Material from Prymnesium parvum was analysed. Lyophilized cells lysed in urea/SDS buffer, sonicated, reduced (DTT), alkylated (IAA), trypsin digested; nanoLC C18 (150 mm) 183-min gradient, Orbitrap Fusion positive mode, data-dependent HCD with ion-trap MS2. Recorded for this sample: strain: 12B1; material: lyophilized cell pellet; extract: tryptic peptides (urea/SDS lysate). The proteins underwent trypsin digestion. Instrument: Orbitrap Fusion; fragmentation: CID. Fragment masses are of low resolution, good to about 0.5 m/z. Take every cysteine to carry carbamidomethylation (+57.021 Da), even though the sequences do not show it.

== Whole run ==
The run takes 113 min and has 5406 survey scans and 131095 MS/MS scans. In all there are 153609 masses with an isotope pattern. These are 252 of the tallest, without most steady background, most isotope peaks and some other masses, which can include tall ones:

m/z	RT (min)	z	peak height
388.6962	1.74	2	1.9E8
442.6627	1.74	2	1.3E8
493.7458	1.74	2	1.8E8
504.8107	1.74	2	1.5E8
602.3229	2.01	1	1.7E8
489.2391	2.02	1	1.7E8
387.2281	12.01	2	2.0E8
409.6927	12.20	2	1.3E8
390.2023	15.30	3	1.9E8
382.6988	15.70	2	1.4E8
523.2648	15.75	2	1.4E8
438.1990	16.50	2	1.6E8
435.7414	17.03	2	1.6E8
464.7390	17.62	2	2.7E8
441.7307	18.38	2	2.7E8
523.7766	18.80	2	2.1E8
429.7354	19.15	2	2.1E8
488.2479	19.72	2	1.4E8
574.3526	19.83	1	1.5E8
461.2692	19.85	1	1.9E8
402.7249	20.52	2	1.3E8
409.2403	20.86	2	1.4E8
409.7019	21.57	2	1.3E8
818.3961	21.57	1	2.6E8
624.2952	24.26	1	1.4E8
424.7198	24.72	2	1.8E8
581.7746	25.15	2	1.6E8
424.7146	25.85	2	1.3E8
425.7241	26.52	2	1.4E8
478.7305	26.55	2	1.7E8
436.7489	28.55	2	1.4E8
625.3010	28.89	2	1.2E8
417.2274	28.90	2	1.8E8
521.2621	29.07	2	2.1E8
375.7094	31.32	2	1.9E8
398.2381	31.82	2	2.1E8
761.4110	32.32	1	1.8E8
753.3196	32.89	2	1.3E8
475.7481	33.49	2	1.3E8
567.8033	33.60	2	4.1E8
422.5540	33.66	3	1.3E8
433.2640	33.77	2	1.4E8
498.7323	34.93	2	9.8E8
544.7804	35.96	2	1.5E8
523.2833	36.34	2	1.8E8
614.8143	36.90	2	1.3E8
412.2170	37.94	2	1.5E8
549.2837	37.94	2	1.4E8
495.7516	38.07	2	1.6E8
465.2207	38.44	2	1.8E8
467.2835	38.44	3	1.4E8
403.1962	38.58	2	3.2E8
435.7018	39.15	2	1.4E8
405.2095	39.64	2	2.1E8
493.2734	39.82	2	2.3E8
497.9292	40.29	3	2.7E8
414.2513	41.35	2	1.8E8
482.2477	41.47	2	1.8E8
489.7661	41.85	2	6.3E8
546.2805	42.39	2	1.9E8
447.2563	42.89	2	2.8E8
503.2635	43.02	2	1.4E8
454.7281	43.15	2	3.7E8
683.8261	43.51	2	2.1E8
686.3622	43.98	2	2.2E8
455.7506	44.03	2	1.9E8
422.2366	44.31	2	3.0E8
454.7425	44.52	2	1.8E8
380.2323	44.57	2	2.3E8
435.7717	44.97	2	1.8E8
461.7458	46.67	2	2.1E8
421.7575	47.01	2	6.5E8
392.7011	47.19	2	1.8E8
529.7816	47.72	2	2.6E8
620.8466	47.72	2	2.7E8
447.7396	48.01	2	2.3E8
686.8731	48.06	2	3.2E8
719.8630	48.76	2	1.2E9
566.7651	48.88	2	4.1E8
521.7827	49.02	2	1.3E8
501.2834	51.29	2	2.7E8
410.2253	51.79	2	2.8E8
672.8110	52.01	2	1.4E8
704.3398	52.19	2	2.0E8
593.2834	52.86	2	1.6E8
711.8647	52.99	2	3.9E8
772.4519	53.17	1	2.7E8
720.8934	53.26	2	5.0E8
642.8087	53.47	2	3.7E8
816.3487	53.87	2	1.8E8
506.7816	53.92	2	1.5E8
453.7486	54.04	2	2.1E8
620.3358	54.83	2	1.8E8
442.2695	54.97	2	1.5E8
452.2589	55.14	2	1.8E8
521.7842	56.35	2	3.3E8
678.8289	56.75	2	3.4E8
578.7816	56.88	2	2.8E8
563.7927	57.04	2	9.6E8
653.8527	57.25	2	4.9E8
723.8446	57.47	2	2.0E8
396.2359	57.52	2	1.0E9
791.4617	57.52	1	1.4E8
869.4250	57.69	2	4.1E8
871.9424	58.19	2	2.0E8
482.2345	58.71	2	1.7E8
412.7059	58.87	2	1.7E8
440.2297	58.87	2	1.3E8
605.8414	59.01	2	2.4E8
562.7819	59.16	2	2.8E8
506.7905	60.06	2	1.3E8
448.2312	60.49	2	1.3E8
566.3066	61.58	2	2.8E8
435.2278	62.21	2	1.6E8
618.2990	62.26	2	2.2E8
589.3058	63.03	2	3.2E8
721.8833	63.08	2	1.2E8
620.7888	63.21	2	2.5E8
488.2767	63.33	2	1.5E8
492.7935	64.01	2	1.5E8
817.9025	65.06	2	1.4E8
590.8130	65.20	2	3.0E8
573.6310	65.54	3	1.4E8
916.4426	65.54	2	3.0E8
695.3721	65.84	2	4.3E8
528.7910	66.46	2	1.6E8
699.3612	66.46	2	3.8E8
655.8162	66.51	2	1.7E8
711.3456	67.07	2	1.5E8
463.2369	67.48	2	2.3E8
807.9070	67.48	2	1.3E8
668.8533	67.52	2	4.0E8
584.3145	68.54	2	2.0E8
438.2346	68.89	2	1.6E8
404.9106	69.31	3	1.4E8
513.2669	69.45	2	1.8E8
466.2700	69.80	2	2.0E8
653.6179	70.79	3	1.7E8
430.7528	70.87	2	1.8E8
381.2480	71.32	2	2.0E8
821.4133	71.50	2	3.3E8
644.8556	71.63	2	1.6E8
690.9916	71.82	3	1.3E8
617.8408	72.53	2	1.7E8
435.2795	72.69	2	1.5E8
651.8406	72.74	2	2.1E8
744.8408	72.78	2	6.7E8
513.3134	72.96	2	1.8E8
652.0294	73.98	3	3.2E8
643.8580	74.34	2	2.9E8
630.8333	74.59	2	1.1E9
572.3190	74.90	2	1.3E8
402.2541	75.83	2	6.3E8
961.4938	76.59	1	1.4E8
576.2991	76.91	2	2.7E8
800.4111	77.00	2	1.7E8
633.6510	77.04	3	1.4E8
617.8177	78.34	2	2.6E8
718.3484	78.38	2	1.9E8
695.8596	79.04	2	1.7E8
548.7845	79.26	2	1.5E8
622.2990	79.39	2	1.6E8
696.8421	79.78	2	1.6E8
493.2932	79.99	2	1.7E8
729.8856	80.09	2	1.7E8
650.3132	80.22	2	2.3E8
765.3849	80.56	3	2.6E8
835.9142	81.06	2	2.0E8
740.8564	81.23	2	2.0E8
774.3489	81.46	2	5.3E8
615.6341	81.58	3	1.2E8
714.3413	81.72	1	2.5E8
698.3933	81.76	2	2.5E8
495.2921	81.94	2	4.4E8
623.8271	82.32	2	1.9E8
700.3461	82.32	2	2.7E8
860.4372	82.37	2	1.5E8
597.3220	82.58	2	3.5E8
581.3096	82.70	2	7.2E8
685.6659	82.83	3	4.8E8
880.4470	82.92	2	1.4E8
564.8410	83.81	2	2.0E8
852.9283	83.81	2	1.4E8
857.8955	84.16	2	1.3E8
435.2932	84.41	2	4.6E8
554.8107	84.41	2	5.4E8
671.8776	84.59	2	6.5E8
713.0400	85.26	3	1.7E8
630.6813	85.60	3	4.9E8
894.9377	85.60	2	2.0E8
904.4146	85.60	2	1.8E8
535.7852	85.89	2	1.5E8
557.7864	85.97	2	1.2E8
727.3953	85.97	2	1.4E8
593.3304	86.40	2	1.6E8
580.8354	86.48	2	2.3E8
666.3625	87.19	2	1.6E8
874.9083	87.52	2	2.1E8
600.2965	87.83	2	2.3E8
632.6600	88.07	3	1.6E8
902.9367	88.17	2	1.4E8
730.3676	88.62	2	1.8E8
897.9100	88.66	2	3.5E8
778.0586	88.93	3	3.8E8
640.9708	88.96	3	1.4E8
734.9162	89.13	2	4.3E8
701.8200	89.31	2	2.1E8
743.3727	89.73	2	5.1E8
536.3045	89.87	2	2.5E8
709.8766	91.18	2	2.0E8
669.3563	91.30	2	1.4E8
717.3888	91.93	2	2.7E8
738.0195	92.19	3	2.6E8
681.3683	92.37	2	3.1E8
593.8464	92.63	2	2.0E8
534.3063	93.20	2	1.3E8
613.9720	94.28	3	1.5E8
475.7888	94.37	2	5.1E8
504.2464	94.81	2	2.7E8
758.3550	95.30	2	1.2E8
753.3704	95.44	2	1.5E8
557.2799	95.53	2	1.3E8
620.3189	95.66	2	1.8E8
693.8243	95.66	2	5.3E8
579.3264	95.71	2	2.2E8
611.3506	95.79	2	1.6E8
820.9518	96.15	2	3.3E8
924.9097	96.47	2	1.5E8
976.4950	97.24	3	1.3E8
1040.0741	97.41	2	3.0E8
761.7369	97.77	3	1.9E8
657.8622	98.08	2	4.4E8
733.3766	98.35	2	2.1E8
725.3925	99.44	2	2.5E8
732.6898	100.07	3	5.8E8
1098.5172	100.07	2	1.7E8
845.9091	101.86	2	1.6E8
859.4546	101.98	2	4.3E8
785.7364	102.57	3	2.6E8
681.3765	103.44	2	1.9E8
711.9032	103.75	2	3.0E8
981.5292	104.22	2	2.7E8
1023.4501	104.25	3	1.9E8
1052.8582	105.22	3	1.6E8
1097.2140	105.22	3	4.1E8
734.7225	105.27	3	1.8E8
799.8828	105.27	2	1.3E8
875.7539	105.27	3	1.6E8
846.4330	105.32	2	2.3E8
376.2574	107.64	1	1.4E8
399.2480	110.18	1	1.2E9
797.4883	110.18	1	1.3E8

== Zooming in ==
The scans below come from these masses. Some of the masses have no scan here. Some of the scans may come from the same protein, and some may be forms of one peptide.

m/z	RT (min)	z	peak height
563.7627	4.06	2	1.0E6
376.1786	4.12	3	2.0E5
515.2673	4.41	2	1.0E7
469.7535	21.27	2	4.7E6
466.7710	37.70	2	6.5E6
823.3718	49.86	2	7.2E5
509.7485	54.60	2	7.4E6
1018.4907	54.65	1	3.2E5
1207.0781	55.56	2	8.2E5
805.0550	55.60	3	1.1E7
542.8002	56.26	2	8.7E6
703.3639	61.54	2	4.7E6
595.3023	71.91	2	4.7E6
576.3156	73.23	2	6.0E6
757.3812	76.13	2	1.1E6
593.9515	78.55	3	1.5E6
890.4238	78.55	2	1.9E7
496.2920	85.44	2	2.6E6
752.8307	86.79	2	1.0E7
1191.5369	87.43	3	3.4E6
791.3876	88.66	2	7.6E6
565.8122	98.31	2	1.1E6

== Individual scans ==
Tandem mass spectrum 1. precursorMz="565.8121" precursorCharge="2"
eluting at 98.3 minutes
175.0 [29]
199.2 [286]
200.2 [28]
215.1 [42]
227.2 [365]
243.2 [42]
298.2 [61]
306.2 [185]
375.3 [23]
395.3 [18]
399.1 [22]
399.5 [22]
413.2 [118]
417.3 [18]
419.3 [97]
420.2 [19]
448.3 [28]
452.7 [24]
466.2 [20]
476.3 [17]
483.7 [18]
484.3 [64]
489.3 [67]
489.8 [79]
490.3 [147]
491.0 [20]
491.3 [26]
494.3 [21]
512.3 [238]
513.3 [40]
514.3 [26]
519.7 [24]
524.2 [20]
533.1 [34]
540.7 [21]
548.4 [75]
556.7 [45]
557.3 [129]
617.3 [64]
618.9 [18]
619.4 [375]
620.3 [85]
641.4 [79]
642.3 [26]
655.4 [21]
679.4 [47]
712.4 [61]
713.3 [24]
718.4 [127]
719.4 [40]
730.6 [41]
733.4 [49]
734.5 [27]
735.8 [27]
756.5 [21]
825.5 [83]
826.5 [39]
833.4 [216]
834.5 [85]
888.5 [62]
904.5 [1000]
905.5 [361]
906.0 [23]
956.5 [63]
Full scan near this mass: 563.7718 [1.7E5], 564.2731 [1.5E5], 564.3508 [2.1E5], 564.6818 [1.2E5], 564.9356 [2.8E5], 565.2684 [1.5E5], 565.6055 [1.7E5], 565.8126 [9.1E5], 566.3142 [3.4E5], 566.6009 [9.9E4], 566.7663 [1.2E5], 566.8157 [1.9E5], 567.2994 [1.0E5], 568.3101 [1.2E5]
Annotation:
175.0,y1
306.2,y2
419.3,y3
490.3,y4
619.4,y5
718.4,y6
833.4,y7
904.5,y8
227.2,b2
298.2,b3
413.2,b4
512.3,b5
641.4,b6
712.4,b7
825.5,b8
956.5,b9
395.3,b4-H2O
494.3,b5-H2O
199.2,a2
484.3,a5
420.2,y3 13C
513.3,b5 13C
620.3,y5 13C
642.3,b6 13C
713.3,b7 13C
719.4,y6 13C
826.5,b8 13C
834.5,y7 13C
905.5,y8 13C
Peptide candidates:
1) LLADVEALMR (99%)
Protein: Uncharacterized protein (AB1Y20_010317, A0AB34K434)

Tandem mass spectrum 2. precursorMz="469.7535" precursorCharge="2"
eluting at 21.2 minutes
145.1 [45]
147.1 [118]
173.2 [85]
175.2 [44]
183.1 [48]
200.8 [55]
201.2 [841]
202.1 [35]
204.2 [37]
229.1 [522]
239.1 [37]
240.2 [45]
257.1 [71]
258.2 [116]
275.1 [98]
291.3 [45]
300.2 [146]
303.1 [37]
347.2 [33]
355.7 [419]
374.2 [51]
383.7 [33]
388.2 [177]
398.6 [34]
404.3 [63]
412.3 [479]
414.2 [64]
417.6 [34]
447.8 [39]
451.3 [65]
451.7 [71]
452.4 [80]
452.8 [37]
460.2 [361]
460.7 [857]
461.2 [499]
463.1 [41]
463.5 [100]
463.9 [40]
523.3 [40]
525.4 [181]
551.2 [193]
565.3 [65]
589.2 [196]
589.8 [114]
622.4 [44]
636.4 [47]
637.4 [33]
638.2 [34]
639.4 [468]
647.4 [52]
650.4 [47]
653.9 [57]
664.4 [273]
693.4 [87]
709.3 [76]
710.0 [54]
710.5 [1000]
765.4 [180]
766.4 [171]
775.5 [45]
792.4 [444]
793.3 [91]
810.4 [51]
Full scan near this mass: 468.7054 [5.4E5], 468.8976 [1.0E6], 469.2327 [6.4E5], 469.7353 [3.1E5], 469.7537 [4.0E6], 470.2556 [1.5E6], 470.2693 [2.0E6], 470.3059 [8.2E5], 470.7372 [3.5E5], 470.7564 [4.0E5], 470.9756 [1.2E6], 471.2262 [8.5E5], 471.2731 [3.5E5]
Annotation:
147.1,y1
275.1,y2
388.2,y3
525.4,y4
639.4,y5
710.5,y6
355.7,y6++
412.3,y7++
229.1,b2
300.2,b3
414.2,b4
551.2,b5
664.4,b6
792.4,b7
258.2,y2-NH3
622.4,y5-NH3
693.4,y6-NH3
647.4,b6-NH3
775.5,b7-NH3
201.2,a2
460.7,p-H2O++
793.3,b7 13C
Peptide candidates:
1) DLANHLQK (99%)
Protein: MSP domain-containing protein (AB1Y20_013038, A0AB34IKE5)

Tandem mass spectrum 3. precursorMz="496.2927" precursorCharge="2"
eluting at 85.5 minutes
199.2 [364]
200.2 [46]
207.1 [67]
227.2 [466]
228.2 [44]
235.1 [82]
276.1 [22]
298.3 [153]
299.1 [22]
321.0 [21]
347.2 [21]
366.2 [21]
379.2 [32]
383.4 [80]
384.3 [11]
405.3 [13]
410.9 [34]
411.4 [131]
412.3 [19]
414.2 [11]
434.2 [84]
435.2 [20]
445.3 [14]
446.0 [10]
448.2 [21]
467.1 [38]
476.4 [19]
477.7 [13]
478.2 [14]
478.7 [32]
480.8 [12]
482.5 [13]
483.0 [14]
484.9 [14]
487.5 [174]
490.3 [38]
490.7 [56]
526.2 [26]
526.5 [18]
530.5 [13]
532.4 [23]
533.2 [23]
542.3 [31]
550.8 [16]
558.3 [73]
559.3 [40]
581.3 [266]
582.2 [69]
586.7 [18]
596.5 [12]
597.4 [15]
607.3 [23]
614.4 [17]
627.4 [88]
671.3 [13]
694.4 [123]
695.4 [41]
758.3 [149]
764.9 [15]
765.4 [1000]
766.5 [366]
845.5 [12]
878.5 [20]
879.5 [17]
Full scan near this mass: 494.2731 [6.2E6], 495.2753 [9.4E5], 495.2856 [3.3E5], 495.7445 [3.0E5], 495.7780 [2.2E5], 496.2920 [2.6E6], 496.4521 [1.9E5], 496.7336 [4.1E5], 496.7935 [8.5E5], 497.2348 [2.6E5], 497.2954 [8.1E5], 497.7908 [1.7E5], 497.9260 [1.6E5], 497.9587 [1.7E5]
Annotation:
276.1,y2
347.2,y3
434.2,y4
581.3,y5
694.4,y6
765.4,y7
383.4,y7++
227.2,b2
298.3,b3
411.4,b4
558.3,b5
627.4,b6-H2O
199.2,a2
487.5,p-H2O++
412.3,b4 13C
435.2,y4 13C
582.2,y5 13C
695.4,y6 13C
766.5,y7 13C
Peptide candidates:
1) LLALFSAEK (99%)
Protein: Selenoprotein W (AB1Y20_019439, A0AB34JUG9)

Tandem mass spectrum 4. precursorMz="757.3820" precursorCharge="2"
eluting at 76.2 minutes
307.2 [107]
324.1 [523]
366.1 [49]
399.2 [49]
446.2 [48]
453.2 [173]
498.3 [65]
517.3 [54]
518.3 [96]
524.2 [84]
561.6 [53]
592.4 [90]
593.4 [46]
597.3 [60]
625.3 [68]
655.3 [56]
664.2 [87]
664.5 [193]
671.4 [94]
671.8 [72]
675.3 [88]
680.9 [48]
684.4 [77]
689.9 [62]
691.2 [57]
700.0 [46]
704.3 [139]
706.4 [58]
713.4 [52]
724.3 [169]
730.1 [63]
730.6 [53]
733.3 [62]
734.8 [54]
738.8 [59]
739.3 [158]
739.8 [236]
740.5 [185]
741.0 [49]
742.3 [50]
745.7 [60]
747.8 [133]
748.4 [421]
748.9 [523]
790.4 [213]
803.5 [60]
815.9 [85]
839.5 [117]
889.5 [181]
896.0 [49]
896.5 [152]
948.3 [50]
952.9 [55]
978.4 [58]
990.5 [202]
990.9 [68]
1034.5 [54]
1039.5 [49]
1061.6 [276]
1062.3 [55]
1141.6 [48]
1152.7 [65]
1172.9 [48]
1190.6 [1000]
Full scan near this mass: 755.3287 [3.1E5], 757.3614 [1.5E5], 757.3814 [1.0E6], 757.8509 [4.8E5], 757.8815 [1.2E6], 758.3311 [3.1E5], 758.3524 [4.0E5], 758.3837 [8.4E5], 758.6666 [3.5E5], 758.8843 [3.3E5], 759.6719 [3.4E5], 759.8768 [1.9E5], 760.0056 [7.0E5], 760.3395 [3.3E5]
Annotation:
675.3,y7
790.4,y8
889.5,y9
990.5,y10
1061.6,y11
1190.6,y12
664.5,y13++
324.1,b2
453.2,b3
524.2,b4
625.3,b5
724.3,b6
839.5,b7
1039.5,b9
1152.7,b10
706.4,b6-H2O
597.3,a5
748.4,p-H2O++
Peptide candidates:
1) WHEATVDSLISGAK (99%)
Protein: 6,7-dimethyl-8-ribityllumazine synthase (AB1Y20_005111, A0AB34J4E5)

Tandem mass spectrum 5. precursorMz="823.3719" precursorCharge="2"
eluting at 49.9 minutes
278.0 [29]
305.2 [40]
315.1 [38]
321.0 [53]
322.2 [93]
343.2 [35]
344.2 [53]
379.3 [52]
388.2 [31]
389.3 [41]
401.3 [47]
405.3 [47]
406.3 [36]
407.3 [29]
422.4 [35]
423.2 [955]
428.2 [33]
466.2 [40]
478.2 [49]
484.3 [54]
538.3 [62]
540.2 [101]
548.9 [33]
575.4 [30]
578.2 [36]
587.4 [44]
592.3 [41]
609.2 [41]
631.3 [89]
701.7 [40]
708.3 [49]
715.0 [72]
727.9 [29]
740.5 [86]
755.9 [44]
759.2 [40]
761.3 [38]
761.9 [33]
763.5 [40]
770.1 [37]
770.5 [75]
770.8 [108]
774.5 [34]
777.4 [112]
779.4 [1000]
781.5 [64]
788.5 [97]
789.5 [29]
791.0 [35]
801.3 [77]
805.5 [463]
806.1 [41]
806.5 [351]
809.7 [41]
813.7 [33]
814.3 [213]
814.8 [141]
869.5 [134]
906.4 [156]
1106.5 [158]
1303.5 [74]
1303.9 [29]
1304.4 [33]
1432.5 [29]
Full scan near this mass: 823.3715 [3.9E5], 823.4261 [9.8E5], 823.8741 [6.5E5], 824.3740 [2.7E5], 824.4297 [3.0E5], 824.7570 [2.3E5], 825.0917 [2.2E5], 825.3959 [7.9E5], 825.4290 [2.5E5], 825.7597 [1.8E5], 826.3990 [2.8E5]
Annotation:
540.2,y4
740.5,y6
869.5,y7
1303.5,y11
343.2,b3
777.4,b7
906.4,b8
1106.5,b10
484.3,b5-NH3
631.3,b6-NH3
315.1,a3
814.3,p-H2O++
Peptide candidates:
1) RGEASFEEAETTYR (90%)
Protein: MSP domain-containing protein (AB1Y20_013038, A0AB34IKE5)

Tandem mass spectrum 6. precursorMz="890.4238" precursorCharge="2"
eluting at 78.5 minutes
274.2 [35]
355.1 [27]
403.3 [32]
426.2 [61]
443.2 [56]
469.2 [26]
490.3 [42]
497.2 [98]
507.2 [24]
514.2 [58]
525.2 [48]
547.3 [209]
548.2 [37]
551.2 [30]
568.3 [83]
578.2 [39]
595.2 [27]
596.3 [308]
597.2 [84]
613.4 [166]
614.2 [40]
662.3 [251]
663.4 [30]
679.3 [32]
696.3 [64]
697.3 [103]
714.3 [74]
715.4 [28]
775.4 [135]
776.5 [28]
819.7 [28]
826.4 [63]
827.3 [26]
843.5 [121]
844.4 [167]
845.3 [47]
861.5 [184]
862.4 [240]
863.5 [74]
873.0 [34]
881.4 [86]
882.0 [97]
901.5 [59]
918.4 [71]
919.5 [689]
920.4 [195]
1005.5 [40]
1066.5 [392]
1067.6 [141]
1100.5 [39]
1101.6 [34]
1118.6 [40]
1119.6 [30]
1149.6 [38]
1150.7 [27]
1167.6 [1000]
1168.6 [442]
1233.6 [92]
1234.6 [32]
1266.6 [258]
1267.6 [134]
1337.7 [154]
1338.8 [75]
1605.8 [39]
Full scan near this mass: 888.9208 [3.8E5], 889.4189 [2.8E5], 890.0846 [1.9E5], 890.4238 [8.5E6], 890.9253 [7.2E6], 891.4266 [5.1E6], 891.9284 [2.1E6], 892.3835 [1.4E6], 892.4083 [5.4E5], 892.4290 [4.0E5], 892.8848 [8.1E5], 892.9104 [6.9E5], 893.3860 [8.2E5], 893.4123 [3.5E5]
Annotation:
274.2,y2
403.3,y3
490.3,y4
547.3,y5
662.3,y6
775.4,y7
862.4,y8
919.5,y9
1066.5,y10
1167.6,y11
1266.6,y12
1337.7,y13
819.7,y16++
443.2,b5
514.2,b6
613.4,b7
714.3,b8
861.5,b9
918.4,b10
1005.5,b11
1118.6,b12
1233.6,b13
1605.8,b17
1149.6,y11-H2O
426.2,b5-NH3
497.2,b6-NH3
595.2,b7-H2O
596.3,b7-NH3
696.3,b8-H2O
697.3,b8-NH3
843.5,b9-H2O
1100.5,b12-H2O
844.4,b9-NH3 or y8-H2O
881.4,p-H2O++
548.2,y5 13C
597.2,b7-NH3 13C
614.2,b7 13C
663.4,y6 13C
715.4,b8 13C
776.5,y7 13C
863.5,y8 13C
920.4,y9 13C
1067.6,y10 13C
1119.6,b12 13C
1168.6,y11 13C
1234.6,b13 13C
1267.6,y12 13C
1338.8,y13 13C
Peptide candidates:
1) AAGNEAVTFGSLDGSEVR (99%)
Protein: 6,7-dimethyl-8-ribityllumazine synthase (AB1Y20_005111, A0AB34J4E5)

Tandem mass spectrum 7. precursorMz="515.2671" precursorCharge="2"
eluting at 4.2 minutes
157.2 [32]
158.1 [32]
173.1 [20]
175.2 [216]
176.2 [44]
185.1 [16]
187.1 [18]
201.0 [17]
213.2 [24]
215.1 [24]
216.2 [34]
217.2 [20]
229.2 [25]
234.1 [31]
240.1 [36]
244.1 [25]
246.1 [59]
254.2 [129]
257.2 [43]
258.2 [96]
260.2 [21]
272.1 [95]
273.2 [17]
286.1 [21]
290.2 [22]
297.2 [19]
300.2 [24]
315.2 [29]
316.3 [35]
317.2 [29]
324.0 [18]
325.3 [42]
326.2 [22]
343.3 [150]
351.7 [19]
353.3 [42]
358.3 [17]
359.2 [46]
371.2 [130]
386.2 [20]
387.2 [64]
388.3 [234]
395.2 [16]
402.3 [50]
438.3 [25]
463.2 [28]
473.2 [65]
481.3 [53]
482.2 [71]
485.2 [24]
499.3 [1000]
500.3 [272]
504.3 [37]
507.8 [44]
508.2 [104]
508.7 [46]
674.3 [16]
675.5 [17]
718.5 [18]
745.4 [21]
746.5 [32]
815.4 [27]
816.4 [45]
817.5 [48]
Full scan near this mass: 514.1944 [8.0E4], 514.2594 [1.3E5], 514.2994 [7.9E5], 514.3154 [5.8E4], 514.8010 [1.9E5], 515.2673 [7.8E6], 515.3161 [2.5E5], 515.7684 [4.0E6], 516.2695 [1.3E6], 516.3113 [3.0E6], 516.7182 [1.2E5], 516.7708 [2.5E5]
Annotation: no assignments
Peptide candidates: no peptide assigned

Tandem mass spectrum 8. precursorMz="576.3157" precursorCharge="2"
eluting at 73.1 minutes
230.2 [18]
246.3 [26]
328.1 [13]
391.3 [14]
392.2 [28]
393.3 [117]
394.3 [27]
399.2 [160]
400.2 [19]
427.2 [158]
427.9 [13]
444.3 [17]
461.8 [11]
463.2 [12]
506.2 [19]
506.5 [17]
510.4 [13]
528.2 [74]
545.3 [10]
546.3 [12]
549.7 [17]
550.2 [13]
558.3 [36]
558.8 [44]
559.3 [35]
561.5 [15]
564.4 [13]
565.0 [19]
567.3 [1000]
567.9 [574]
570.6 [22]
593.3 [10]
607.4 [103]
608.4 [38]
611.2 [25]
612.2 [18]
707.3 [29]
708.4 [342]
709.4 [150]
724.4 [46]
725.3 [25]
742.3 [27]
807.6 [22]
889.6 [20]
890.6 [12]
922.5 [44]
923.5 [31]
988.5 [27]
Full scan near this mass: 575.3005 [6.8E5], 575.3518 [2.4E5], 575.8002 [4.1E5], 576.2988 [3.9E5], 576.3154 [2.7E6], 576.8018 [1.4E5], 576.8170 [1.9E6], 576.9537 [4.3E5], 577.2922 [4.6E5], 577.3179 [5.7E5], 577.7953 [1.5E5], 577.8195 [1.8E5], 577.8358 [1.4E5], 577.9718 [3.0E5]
Annotation:
246.3,y2
393.3,y3
607.4,y5
708.4,y6
807.6,y7
922.5,y8
545.3,b5
427.2,b4-NH3
528.2,b5-NH3
742.3,b7-NH3
988.5,b9-NH3
567.3,p-H2O++
394.3,y3 13C
608.4,y5 13C
709.4,y6 13C
923.5,y8 13C
Peptide candidates:
1) QTDVTTIFVK (99%)
Protein: MSP domain-containing protein (AB1Y20_013038, A0AB34IKE5)

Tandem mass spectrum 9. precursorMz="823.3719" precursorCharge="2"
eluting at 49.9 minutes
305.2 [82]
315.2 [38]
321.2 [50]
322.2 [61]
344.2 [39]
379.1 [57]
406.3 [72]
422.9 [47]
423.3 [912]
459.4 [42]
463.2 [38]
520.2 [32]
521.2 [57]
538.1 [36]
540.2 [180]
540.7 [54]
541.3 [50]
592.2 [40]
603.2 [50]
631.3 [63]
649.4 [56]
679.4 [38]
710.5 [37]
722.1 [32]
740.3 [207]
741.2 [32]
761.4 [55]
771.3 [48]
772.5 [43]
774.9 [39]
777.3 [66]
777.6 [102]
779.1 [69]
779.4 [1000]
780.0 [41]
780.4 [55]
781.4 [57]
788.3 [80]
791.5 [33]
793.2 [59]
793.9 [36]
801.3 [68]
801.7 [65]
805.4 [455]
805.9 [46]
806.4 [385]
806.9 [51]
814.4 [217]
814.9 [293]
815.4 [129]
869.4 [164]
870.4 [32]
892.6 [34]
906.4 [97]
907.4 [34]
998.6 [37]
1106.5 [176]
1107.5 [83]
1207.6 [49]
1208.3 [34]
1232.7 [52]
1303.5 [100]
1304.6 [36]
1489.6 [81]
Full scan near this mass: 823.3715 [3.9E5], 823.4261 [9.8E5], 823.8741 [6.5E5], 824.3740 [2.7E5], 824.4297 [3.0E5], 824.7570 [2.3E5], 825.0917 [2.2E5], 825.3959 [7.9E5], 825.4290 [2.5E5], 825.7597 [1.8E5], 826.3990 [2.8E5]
Same precursor as scan 5 and at about the same time. Shared peaks include scan 5's b7, b8, b10, y4, y6, y7 and y11.
Annotation:
540.2,y4
740.3,y6
869.4,y7
1232.7,y10
1303.5,y11
1489.6,y13
777.3,b7
906.4,b8
1106.5,b10
1207.6,b11
321.2,y2-NH3
631.3,b6-NH3
315.2,a3
814.4,p-H2O++
741.2,y6 13C
870.4,y7 13C
907.4,b8 13C
1107.5,b10 13C
1304.6,y11 13C
Peptide candidates:
1) RGEASFEEAETTYR (99%)
Protein: MSP domain-containing protein (AB1Y20_013038, A0AB34IKE5)

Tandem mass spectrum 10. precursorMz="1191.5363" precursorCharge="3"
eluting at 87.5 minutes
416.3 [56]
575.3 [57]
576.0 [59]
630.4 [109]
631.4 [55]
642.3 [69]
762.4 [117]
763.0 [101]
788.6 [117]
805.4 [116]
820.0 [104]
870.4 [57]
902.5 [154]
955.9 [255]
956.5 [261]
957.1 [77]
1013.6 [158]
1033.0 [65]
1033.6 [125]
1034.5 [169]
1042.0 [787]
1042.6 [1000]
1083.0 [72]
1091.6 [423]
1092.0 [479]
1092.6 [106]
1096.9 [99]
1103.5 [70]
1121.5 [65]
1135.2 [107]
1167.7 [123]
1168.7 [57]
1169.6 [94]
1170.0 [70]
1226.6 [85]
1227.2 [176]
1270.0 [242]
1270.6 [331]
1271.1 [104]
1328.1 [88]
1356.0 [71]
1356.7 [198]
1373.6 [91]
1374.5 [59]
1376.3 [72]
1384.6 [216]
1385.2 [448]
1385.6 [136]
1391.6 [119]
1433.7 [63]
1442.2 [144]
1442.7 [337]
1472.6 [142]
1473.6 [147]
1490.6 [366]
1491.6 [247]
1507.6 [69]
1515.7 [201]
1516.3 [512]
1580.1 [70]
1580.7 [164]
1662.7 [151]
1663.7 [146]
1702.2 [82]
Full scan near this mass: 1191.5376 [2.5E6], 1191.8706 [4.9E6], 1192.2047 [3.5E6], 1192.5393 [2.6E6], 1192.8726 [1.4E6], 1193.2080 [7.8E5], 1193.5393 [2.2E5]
Annotation:
416.3,y4
630.4,y6
788.6,y8
902.5,y9
1167.7,y11
762.4,y14++
820.0,y15++
870.4,y16++
1013.6,y19++
1042.0,y20++
1092.0,y21++
1169.6,y23++
1226.6,y25++
1270.6,y26++
1356.0,y28++
1442.2,y30++
1515.7,y31++
1580.7,y32++
1096.9,y33+++
1702.2,y34++
1135.2,y34+++
805.4,b7
1034.5,b10
1121.5,b11
1391.6,b15
1490.6,b16
1662.7,b18
1033.0,y20-H2O++
1103.5,b11-H2O
1373.6,b15-H2O
1473.6,b16-NH3
955.9,y18++ or y30-H2O+++
1472.6,b16-H2O or b30++
631.4,y6 13C
1168.7,y11 13C
1491.6,b16 13C
1663.7,b18 13C
Peptide candidates:
1) GIDQEFDGGDSGGGVVGDGNTDLQDQHNSATLGALR (99%)
Protein: MSP domain-containing protein (AB1Y20_013038, A0AB34IKE5)

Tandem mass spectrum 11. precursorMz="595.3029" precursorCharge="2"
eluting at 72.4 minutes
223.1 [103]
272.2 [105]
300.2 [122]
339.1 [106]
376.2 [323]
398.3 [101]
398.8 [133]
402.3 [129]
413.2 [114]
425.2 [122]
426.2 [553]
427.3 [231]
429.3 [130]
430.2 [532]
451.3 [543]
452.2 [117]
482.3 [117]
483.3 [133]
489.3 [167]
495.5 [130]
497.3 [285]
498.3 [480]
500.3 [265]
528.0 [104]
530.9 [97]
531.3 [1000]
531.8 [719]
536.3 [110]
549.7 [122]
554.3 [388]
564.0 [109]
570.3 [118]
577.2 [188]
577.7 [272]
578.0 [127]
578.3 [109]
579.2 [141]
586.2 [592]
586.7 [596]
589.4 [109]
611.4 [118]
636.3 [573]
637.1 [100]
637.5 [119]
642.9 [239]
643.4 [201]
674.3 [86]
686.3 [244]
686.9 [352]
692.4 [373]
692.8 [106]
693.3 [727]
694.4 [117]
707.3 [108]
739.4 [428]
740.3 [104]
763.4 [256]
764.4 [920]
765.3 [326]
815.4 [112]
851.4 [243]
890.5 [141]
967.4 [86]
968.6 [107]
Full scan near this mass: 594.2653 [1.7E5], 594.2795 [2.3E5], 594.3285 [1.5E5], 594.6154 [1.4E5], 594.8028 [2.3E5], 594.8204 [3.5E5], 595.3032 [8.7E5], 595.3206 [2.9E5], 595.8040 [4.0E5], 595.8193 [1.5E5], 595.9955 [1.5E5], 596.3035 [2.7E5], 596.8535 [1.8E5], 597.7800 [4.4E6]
Annotation:
223.1,y2
451.3,y4
579.2,y5
636.3,y6
707.3,y7
764.4,y8
851.4,y9
531.3,y11++
339.1,b4
426.2,b5
483.3,b6
554.3,b7
611.4,b8
739.4,b9
967.4,b11
536.3,b7-H2O
398.3,a5
586.2,p-H2O++
452.2,y4 13C
637.1,y6 13C
740.3,b9 13C
765.3,y8 13C
Peptide candidates:
1) GAPLSGAGKPMGF (99%)
Protein: 6,7-dimethyl-8-ribityllumazine synthase (AB1Y20_005111, A0AB34J4E5)

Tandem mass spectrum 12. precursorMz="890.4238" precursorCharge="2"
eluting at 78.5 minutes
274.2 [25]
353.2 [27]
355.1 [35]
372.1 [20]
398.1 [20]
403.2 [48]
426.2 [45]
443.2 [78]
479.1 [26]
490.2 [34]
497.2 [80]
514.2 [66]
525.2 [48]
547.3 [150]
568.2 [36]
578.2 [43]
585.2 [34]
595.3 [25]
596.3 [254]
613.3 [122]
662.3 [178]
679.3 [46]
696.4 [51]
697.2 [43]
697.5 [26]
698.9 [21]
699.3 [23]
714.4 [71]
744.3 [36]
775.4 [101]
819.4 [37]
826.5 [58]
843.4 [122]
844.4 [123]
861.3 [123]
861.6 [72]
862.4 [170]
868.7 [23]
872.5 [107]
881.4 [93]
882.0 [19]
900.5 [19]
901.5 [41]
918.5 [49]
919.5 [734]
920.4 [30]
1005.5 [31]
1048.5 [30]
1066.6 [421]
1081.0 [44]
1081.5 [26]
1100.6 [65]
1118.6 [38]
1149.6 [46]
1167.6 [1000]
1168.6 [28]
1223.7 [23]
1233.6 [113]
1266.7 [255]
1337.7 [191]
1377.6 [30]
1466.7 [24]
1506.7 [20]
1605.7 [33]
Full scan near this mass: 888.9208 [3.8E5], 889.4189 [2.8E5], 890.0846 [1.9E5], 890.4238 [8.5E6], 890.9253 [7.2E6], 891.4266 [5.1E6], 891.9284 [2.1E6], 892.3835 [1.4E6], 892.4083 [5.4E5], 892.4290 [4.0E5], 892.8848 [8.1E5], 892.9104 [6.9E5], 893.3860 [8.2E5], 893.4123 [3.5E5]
The same precursor as scan 6 and at about the same time. The peaks in common include that scan's y7, y8, y9, y10, y11, y12, y13 and y16++.
Annotation:
274.2,y2
403.2,y3
490.2,y4
547.3,y5
662.3,y6
775.4,y7
862.4,y8
919.5,y9
1066.6,y10
1167.6,y11
1266.7,y12
1337.7,y13
1466.7,y14
819.4,y16++
443.2,b5
514.2,b6
613.3,b7
714.4,b8
861.3,b9
918.5,b10
1005.5,b11
1118.6,b12
1233.6,b13
1377.6,b15
1506.7,b16
1605.7,b17
1048.5,y10-H2O
1149.6,y11-H2O
426.2,b5-NH3
497.2,b6-NH3
595.3,b7-H2O
596.3,b7-NH3
696.4,b8-H2O
843.4,b9-H2O
900.5,b10-H2O
1100.6,b12-H2O
585.2,a7
844.4,b9-NH3 or y8-H2O
881.4,p-H2O++
920.4,y9 13C
1168.6,y11 13C
Peptide candidates:
1) AAGNEAVTFGSLDGSEVR (99%)
Protein: 6,7-dimethyl-8-ribityllumazine synthase (AB1Y20_005111, A0AB34J4E5)

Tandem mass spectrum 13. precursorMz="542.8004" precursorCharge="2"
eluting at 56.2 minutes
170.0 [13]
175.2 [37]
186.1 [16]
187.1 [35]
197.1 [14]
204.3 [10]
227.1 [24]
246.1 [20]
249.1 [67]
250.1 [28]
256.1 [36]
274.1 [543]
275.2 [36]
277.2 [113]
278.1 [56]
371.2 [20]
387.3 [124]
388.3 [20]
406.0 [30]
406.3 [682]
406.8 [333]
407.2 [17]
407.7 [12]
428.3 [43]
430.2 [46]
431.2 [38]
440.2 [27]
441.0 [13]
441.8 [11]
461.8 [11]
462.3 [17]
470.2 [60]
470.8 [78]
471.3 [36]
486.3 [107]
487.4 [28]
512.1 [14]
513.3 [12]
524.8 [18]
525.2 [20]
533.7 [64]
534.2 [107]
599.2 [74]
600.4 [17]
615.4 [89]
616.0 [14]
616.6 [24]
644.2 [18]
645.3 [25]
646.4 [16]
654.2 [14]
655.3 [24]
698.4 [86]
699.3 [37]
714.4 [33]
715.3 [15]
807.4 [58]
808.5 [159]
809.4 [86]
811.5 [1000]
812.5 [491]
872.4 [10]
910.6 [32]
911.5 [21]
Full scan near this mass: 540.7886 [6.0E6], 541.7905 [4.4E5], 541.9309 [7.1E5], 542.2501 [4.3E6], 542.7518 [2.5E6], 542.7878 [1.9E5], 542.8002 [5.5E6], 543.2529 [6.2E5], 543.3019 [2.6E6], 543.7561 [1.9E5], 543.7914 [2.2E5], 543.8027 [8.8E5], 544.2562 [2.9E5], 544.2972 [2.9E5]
Annotation:
175.2,y1
387.3,y3
486.3,y4
615.4,y5
714.4,y6
811.5,y7
406.3,y7++
470.8,y8++
470.2,b5
599.2,b6
698.4,b7
910.6,b9
256.1,b3-H2O
274.1,b3 or y2
388.3,y3 13C
487.4,y4 13C
699.3,b7 13C
715.3,y6 13C
812.5,y7 13C
911.5,b9 13C
Peptide candidates:
1) SGEPVEVIVR (99%)
Protein: MSP domain-containing protein (AB1Y20_013038, A0AB34IKE5)

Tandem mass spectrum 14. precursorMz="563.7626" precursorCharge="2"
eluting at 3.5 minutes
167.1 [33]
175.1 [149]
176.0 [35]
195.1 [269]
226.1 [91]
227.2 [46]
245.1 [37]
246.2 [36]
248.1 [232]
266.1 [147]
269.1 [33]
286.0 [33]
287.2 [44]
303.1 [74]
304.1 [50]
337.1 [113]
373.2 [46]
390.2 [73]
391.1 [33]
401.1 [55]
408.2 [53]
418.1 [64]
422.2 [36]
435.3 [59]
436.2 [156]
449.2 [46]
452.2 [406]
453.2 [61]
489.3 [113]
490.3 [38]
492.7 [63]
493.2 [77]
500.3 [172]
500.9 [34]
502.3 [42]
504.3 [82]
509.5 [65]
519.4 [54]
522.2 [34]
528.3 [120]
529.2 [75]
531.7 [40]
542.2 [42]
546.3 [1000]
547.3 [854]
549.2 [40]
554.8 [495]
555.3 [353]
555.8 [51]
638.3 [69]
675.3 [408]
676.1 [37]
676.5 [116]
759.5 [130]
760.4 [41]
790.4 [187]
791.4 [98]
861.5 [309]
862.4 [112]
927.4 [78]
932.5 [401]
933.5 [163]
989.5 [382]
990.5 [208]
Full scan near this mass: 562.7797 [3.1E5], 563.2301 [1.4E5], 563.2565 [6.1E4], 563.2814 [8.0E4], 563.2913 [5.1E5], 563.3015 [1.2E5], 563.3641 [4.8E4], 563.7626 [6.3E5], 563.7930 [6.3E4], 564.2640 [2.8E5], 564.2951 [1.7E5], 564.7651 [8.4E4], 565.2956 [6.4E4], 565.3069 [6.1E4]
Annotation:
175.1,y1
303.1,y2
390.2,y3
489.3,y4
675.3,y6
790.4,y7
861.5,y8
932.5,y9
989.5,y10
195.1,b2
266.1,b3
337.1,b4
452.2,b5
638.3,b7
373.2,y3-NH3
248.1,b3-H2O
167.1,a2
554.8,p-H2O++
453.2,b5 13C
490.3,y4 13C
791.4,y7 13C
862.4,y8 13C
933.5,y9 13C
990.5,y10 13C
Peptide candidates:
1) HGAADGEVSQR (98%)
Protein: MSP domain-containing protein (AB1Y20_013038, A0AB34IKE5)

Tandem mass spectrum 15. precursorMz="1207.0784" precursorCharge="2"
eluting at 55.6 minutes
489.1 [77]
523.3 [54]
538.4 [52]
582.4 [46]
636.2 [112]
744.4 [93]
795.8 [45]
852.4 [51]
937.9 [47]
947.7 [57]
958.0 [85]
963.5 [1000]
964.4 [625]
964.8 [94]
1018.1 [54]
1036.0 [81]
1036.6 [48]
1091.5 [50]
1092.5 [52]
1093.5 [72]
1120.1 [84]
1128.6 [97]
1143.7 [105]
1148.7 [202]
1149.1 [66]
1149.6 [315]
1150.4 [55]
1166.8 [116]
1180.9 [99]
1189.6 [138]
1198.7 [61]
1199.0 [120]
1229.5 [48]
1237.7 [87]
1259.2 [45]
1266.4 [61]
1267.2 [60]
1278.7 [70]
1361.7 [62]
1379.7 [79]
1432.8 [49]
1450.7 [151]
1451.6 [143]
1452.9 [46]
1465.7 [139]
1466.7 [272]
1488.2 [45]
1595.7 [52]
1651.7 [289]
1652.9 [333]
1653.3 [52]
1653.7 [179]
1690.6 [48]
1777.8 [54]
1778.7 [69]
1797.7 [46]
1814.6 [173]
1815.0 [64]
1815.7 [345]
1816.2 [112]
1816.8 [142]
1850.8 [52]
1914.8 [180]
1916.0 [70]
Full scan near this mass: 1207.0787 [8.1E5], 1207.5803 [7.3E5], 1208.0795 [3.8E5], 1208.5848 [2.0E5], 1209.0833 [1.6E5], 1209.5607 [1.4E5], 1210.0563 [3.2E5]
Annotation:
636.2,y6
963.5,y9
1091.5,y10
1148.7,y11
1465.7,y14
1651.7,y16
1814.6,y17
1450.7,b15
1777.8,b18
1120.1,b23++
1361.7,y13-NH3
1797.7,y17-NH3
582.4,b7-NH3
744.4,b8-H2O
1432.8,b15-H2O
1199.0,p-NH3++
964.4,y9 13C
1451.6,b15 13C
1652.9,y16 13C
1778.7,b18 13C
Peptide candidates:
1) ASGQGVVYGESTEGKPTEGGYIAR (90%)
Protein: MSP domain-containing protein (AB1Y20_013038, A0AB34IKE5)

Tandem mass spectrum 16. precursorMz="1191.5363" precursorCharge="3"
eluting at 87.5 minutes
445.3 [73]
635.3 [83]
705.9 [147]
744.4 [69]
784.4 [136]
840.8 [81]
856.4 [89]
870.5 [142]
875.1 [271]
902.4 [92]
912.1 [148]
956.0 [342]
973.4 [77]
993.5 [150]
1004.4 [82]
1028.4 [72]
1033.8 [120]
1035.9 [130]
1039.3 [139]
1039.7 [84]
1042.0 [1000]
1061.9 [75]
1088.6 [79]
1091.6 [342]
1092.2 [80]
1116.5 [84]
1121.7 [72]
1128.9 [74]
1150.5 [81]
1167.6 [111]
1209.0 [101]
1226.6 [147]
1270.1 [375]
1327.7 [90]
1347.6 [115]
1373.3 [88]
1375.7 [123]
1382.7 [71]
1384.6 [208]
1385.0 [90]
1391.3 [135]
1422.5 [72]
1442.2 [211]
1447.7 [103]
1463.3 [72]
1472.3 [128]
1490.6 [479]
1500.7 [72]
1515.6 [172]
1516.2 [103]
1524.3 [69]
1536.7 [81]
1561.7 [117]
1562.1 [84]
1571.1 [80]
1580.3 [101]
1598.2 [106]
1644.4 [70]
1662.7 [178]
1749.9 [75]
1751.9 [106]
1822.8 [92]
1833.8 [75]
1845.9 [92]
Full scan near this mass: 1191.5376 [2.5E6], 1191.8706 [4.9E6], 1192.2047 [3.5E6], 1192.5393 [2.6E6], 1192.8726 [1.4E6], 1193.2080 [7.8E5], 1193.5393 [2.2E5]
Same precursor as scan 10 and at about the same time. Recurring here: that scan's y16++, y20++, y21++, y25++, y26++, y30++, y31++ and y32++.
Annotation:
1039.7,y10
1167.6,y11
705.9,y13++
870.5,y16++
956.0,y18++
1042.0,y20++
1091.6,y21++
1226.6,y25++
1270.1,y26++
1327.7,y27++
1442.2,y30++
1515.6,y31++
1580.3,y32++
1644.4,y33++
1490.6,b16
1662.7,b18
1833.8,b20
1472.3,b30++
1150.5,y11-NH3
1375.7,y29-H2O++
1463.3,b30-H2O++
902.4,b9-NH3 or y9
1347.6,y28-NH3++ or y28-H2O++
1385.0,y29++ or b28-NH3++
Peptide candidates:
1) GIDQEFDGGDSGGGVVGDGNTDLQDQHNSATLGALR (99%)
Protein: MSP domain-containing protein (AB1Y20_013038, A0AB34IKE5)

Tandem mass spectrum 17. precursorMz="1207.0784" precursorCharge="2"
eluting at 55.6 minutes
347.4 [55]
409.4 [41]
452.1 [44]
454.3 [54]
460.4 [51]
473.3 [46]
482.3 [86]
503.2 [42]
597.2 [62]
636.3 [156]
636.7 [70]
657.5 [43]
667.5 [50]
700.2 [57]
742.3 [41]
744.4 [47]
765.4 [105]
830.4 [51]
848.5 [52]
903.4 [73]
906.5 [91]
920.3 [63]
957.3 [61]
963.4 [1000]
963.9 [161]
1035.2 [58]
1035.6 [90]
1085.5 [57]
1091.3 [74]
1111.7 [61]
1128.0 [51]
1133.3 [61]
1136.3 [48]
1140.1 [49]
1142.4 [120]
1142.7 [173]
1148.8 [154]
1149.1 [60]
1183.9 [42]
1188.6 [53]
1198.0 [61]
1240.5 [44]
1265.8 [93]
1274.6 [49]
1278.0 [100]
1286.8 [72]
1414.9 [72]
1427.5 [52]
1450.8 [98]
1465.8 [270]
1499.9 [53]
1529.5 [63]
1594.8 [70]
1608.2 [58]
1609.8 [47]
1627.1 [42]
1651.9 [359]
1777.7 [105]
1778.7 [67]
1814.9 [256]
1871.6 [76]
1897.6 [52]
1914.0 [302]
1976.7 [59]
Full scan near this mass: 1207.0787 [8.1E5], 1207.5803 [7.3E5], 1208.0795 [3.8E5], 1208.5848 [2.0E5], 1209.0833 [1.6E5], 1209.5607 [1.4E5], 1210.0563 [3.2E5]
Same precursor as scan 15 and at about the same time. The peaks in common include that scan's b15, b18, y6, y9, y11, y14, y16 and y17.
Annotation:
636.3,y6
765.4,y7
963.4,y9
1148.8,y11
1278.0,y12
1465.8,y14
1594.8,y15
1651.9,y16
1814.9,y17
1914.0,y18
1035.6,b11
1265.8,b13
1450.8,b15
1777.7,b18
848.5,y8-H2O
482.3,b6-H2O
744.4,b8-H2O
1778.7,b18 13C
Peptide candidates:
1) ASGQGVVYGESTEGKPTEGGYIAR (99%)
Protein: MSP domain-containing protein (AB1Y20_013038, A0AB34IKE5)

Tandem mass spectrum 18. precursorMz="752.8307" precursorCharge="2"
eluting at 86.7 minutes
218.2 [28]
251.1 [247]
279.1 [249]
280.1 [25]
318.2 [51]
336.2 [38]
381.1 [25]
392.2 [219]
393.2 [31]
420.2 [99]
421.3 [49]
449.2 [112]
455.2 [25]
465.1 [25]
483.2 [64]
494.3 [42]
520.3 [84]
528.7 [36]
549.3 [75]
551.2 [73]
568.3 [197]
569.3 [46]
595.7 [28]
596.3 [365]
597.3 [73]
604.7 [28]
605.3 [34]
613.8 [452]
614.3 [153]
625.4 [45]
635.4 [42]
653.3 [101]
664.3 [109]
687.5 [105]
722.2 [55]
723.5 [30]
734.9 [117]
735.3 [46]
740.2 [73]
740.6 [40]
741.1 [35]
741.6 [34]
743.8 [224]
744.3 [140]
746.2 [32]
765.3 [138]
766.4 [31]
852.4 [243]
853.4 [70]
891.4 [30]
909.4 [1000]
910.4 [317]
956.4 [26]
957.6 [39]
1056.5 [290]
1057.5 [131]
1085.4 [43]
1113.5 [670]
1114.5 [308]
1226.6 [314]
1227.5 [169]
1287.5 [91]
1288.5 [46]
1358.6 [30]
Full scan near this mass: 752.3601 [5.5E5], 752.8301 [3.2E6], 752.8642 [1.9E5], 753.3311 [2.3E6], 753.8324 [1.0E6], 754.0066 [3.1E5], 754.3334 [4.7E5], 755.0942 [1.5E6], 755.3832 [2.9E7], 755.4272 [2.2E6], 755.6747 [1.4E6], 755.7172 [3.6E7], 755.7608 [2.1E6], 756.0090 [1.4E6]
Annotation:
218.2,y2
420.2,y4
549.3,y5
664.3,y6
765.3,y7
852.4,y8
909.4,y9
455.2,y9++
1056.5,y10
528.7,y10++
1113.5,y11
1226.6,y12
613.8,y12++
687.5,y13++
279.1,b2
392.2,b3
449.2,b4
596.3,b5
653.3,b6
740.2,b7
956.4,b9
1085.4,b10
1287.5,b12
1358.6,b13
891.4,y9-H2O
635.4,b6-H2O
251.1,a2
568.3,a5
625.4,a6
743.8,p-H2O++
393.2,b3 13C
597.3,b5 13C
766.4,y7 13C
853.4,y8 13C
910.4,y9 13C
1057.5,y10 13C
1114.5,y11 13C
1227.5,y12 13C
1288.5,b12 13C
Peptide candidates:
1) MFLGFGSTDESDAK (99%)
Protein: 6,7-dimethyl-8-ribityllumazine synthase (AB1Y20_005111, A0AB34J4E5)

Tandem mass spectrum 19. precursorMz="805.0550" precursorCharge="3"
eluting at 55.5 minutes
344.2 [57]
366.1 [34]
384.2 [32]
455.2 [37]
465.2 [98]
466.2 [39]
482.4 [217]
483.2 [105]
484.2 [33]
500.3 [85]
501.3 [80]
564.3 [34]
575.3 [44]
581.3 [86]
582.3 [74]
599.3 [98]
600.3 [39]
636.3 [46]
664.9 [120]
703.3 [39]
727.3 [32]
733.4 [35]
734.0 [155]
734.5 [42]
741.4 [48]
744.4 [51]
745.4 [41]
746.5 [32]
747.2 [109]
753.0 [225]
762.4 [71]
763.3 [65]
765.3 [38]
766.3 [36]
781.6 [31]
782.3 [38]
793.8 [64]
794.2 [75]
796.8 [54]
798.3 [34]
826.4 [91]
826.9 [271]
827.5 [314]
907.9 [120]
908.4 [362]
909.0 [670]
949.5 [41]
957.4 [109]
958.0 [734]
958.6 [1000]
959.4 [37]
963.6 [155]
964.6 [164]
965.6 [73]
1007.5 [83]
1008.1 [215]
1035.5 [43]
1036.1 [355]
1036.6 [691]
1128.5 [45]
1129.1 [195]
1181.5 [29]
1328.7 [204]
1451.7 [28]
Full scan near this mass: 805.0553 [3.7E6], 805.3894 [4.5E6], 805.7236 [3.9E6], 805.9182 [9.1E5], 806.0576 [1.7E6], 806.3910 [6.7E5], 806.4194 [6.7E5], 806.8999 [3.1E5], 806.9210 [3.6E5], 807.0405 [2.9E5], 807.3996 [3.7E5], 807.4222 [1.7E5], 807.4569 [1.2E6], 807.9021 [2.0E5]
Annotation:
636.3,y6
963.6,y9
826.4,y16++
908.4,y17++
958.0,y18++
344.2,b4
500.3,b6
599.3,b7
762.4,b8
384.2,b5-NH3
581.3,b7-H2O
744.4,b8-H2O
909.0,b19-H2O++
482.4,y9++ or b6-H2O
1007.5,y19++ or a11
600.3,b7 13C
Peptide candidates:
1) ASGQGVVYGESTEGKPTEGGYIAR (99%)
Protein: MSP domain-containing protein (AB1Y20_013038, A0AB34IKE5)

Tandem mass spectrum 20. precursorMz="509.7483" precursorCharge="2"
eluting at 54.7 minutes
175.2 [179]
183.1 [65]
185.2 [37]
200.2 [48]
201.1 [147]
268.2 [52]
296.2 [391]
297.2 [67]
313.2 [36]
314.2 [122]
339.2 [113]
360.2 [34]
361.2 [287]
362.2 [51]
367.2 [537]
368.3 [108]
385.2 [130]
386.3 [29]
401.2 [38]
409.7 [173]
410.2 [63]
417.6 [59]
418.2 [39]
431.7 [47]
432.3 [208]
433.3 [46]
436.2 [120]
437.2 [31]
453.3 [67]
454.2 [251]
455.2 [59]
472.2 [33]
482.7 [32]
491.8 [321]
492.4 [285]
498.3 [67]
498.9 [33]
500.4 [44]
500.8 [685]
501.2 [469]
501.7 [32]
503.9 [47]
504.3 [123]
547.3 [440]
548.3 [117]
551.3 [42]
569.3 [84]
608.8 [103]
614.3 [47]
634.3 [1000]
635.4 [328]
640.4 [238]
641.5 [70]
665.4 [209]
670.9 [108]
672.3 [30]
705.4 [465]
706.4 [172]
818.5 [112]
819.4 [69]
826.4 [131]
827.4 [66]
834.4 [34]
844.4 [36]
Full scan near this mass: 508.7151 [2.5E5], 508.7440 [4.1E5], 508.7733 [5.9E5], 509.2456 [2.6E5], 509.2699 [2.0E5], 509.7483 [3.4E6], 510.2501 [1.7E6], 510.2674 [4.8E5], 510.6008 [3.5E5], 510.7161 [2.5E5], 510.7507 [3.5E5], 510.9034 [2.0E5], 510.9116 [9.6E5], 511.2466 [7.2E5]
Annotation:
175.2,y1
361.2,y2
432.3,y3
547.3,y4
634.3,y5
705.4,y6
818.5,y7
409.7,y7++
201.1,b2
314.2,b3
385.2,b4
472.2,b5
844.4,b8
183.1,b2-H2O
296.2,b3-H2O
367.2,b4-H2O
454.2,b5-H2O
569.3,b6-H2O
640.4,b7-H2O
826.4,b8-H2O
500.8,p-H2O++
362.2,y2 13C
368.3,b4-H2O 13C
386.3,b4 13C
433.3,y3 13C
455.2,b5-H2O 13C
548.3,y4 13C
635.4,y5 13C
641.5,b7-H2O 13C
706.4,y6 13C
819.4,y7 13C
827.4,b8-H2O 13C
Peptide candidates:
1) EALASDAWR (99%)
Protein: MSP domain-containing protein (AB1Y20_013038, A0AB34IKE5)

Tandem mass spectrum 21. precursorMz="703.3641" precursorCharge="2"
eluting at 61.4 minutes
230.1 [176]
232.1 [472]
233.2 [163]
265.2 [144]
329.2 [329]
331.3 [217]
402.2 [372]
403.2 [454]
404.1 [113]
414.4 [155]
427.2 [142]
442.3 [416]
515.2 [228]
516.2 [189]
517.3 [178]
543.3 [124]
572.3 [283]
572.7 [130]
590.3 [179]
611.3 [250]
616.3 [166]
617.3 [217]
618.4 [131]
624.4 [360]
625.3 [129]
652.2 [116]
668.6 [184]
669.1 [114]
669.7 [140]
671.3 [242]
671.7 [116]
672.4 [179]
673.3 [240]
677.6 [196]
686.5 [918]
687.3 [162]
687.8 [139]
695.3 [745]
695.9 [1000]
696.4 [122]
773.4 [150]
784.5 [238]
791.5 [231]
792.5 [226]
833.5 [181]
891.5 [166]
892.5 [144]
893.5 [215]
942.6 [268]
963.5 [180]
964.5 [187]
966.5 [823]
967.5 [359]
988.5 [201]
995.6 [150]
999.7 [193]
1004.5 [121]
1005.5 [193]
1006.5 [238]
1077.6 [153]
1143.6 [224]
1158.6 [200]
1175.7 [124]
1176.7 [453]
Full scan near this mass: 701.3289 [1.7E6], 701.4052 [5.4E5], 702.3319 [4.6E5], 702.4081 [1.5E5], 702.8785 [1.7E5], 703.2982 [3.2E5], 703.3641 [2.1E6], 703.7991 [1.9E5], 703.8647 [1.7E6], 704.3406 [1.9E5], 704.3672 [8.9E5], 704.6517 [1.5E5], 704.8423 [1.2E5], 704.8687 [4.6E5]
Annotation:
232.1,y2
331.3,y3
402.2,y4
616.3,y6
891.5,y9
515.2,b6
1004.5,b11
773.4,y8-NH3
695.3,p-NH3++
Peptide candidates:
1) GGLSEATSSTLAVGR (90%)
Protein: MSP domain-containing protein (AB1Y20_013038, A0AB34IKE5)

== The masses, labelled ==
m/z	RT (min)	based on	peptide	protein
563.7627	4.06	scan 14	HGAADGEVSQR	MSP domain-containing protein (A0AB34IKE5)
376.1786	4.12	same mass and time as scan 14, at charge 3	HGAADGEVSQR	MSP domain-containing protein (A0AB34IKE5)
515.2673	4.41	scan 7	unlabelled	-
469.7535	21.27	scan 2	DLANHLQK	MSP domain-containing protein (A0AB34IKE5)
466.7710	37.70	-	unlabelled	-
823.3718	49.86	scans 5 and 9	RGEASFEEAETTYR	MSP domain-containing protein (A0AB34IKE5)
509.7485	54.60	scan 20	EALASDAWR	MSP domain-containing protein (A0AB34IKE5)
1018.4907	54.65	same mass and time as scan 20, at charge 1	EALASDAWR	MSP domain-containing protein (A0AB34IKE5)
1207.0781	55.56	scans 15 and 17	ASGQGVVYGESTEGKPTEGGYIAR	MSP domain-containing protein (A0AB34IKE5)
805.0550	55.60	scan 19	ASGQGVVYGESTEGKPTEGGYIAR	MSP domain-containing protein (A0AB34IKE5)
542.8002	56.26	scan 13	SGEPVEVIVR	MSP domain-containing protein (A0AB34IKE5)
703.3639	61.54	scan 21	GGLSEATSSTLAVGR	MSP domain-containing protein (A0AB34IKE5)
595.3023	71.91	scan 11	GAPLSGAGKPMGF	6,7-dimethyl-8-ribityllumazine synthase (A0AB34J4E5)
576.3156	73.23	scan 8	QTDVTTIFVK	MSP domain-containing protein (A0AB34IKE5)
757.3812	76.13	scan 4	WHEATVDSLISGAK	6,7-dimethyl-8-ribityllumazine synthase (A0AB34J4E5)
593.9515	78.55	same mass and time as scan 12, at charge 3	AAGNEAVTFGSLDGSEVR	6,7-dimethyl-8-ribityllumazine synthase (A0AB34J4E5)
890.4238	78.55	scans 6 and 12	AAGNEAVTFGSLDGSEVR	6,7-dimethyl-8-ribityllumazine synthase (A0AB34J4E5)
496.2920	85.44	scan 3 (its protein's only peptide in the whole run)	LLALFSAEK	Selenoprotein W (A0AB34JUG9) (rests on one peptide)
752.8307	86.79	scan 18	MFLGFGSTDESDAK	6,7-dimethyl-8-ribityllumazine synthase (A0AB34J4E5)
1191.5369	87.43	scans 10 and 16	GIDQEFDGGDSGGGVVGDGNTDLQDQHNSATLGALR	MSP domain-containing protein (A0AB34IKE5)
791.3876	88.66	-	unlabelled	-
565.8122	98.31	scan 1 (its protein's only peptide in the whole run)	LLADVEALMR	Uncharacterized protein (A0AB34K434) (rests on one peptide)

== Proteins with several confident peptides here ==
- Scans 2, 5, 8, 9, 10, 13, 14, 15, 16, 17, 19, 20 and 21: 9 peptides of MSP domain-containing protein (AB1Y20_013038, A0AB34IKE5). These scans cover residues 49-62, 66-116, 182-233, 270-279 and 313-322 of its 353 residues.
- Scans 4, 6, 11, 12 and 18: 4 peptides of 6,7-dimethyl-8-ribityllumazine synthase (AB1Y20_005111, A0AB34J4E5). These scans cover residues 29-46, 54-67 and 192-218 of its 218 residues.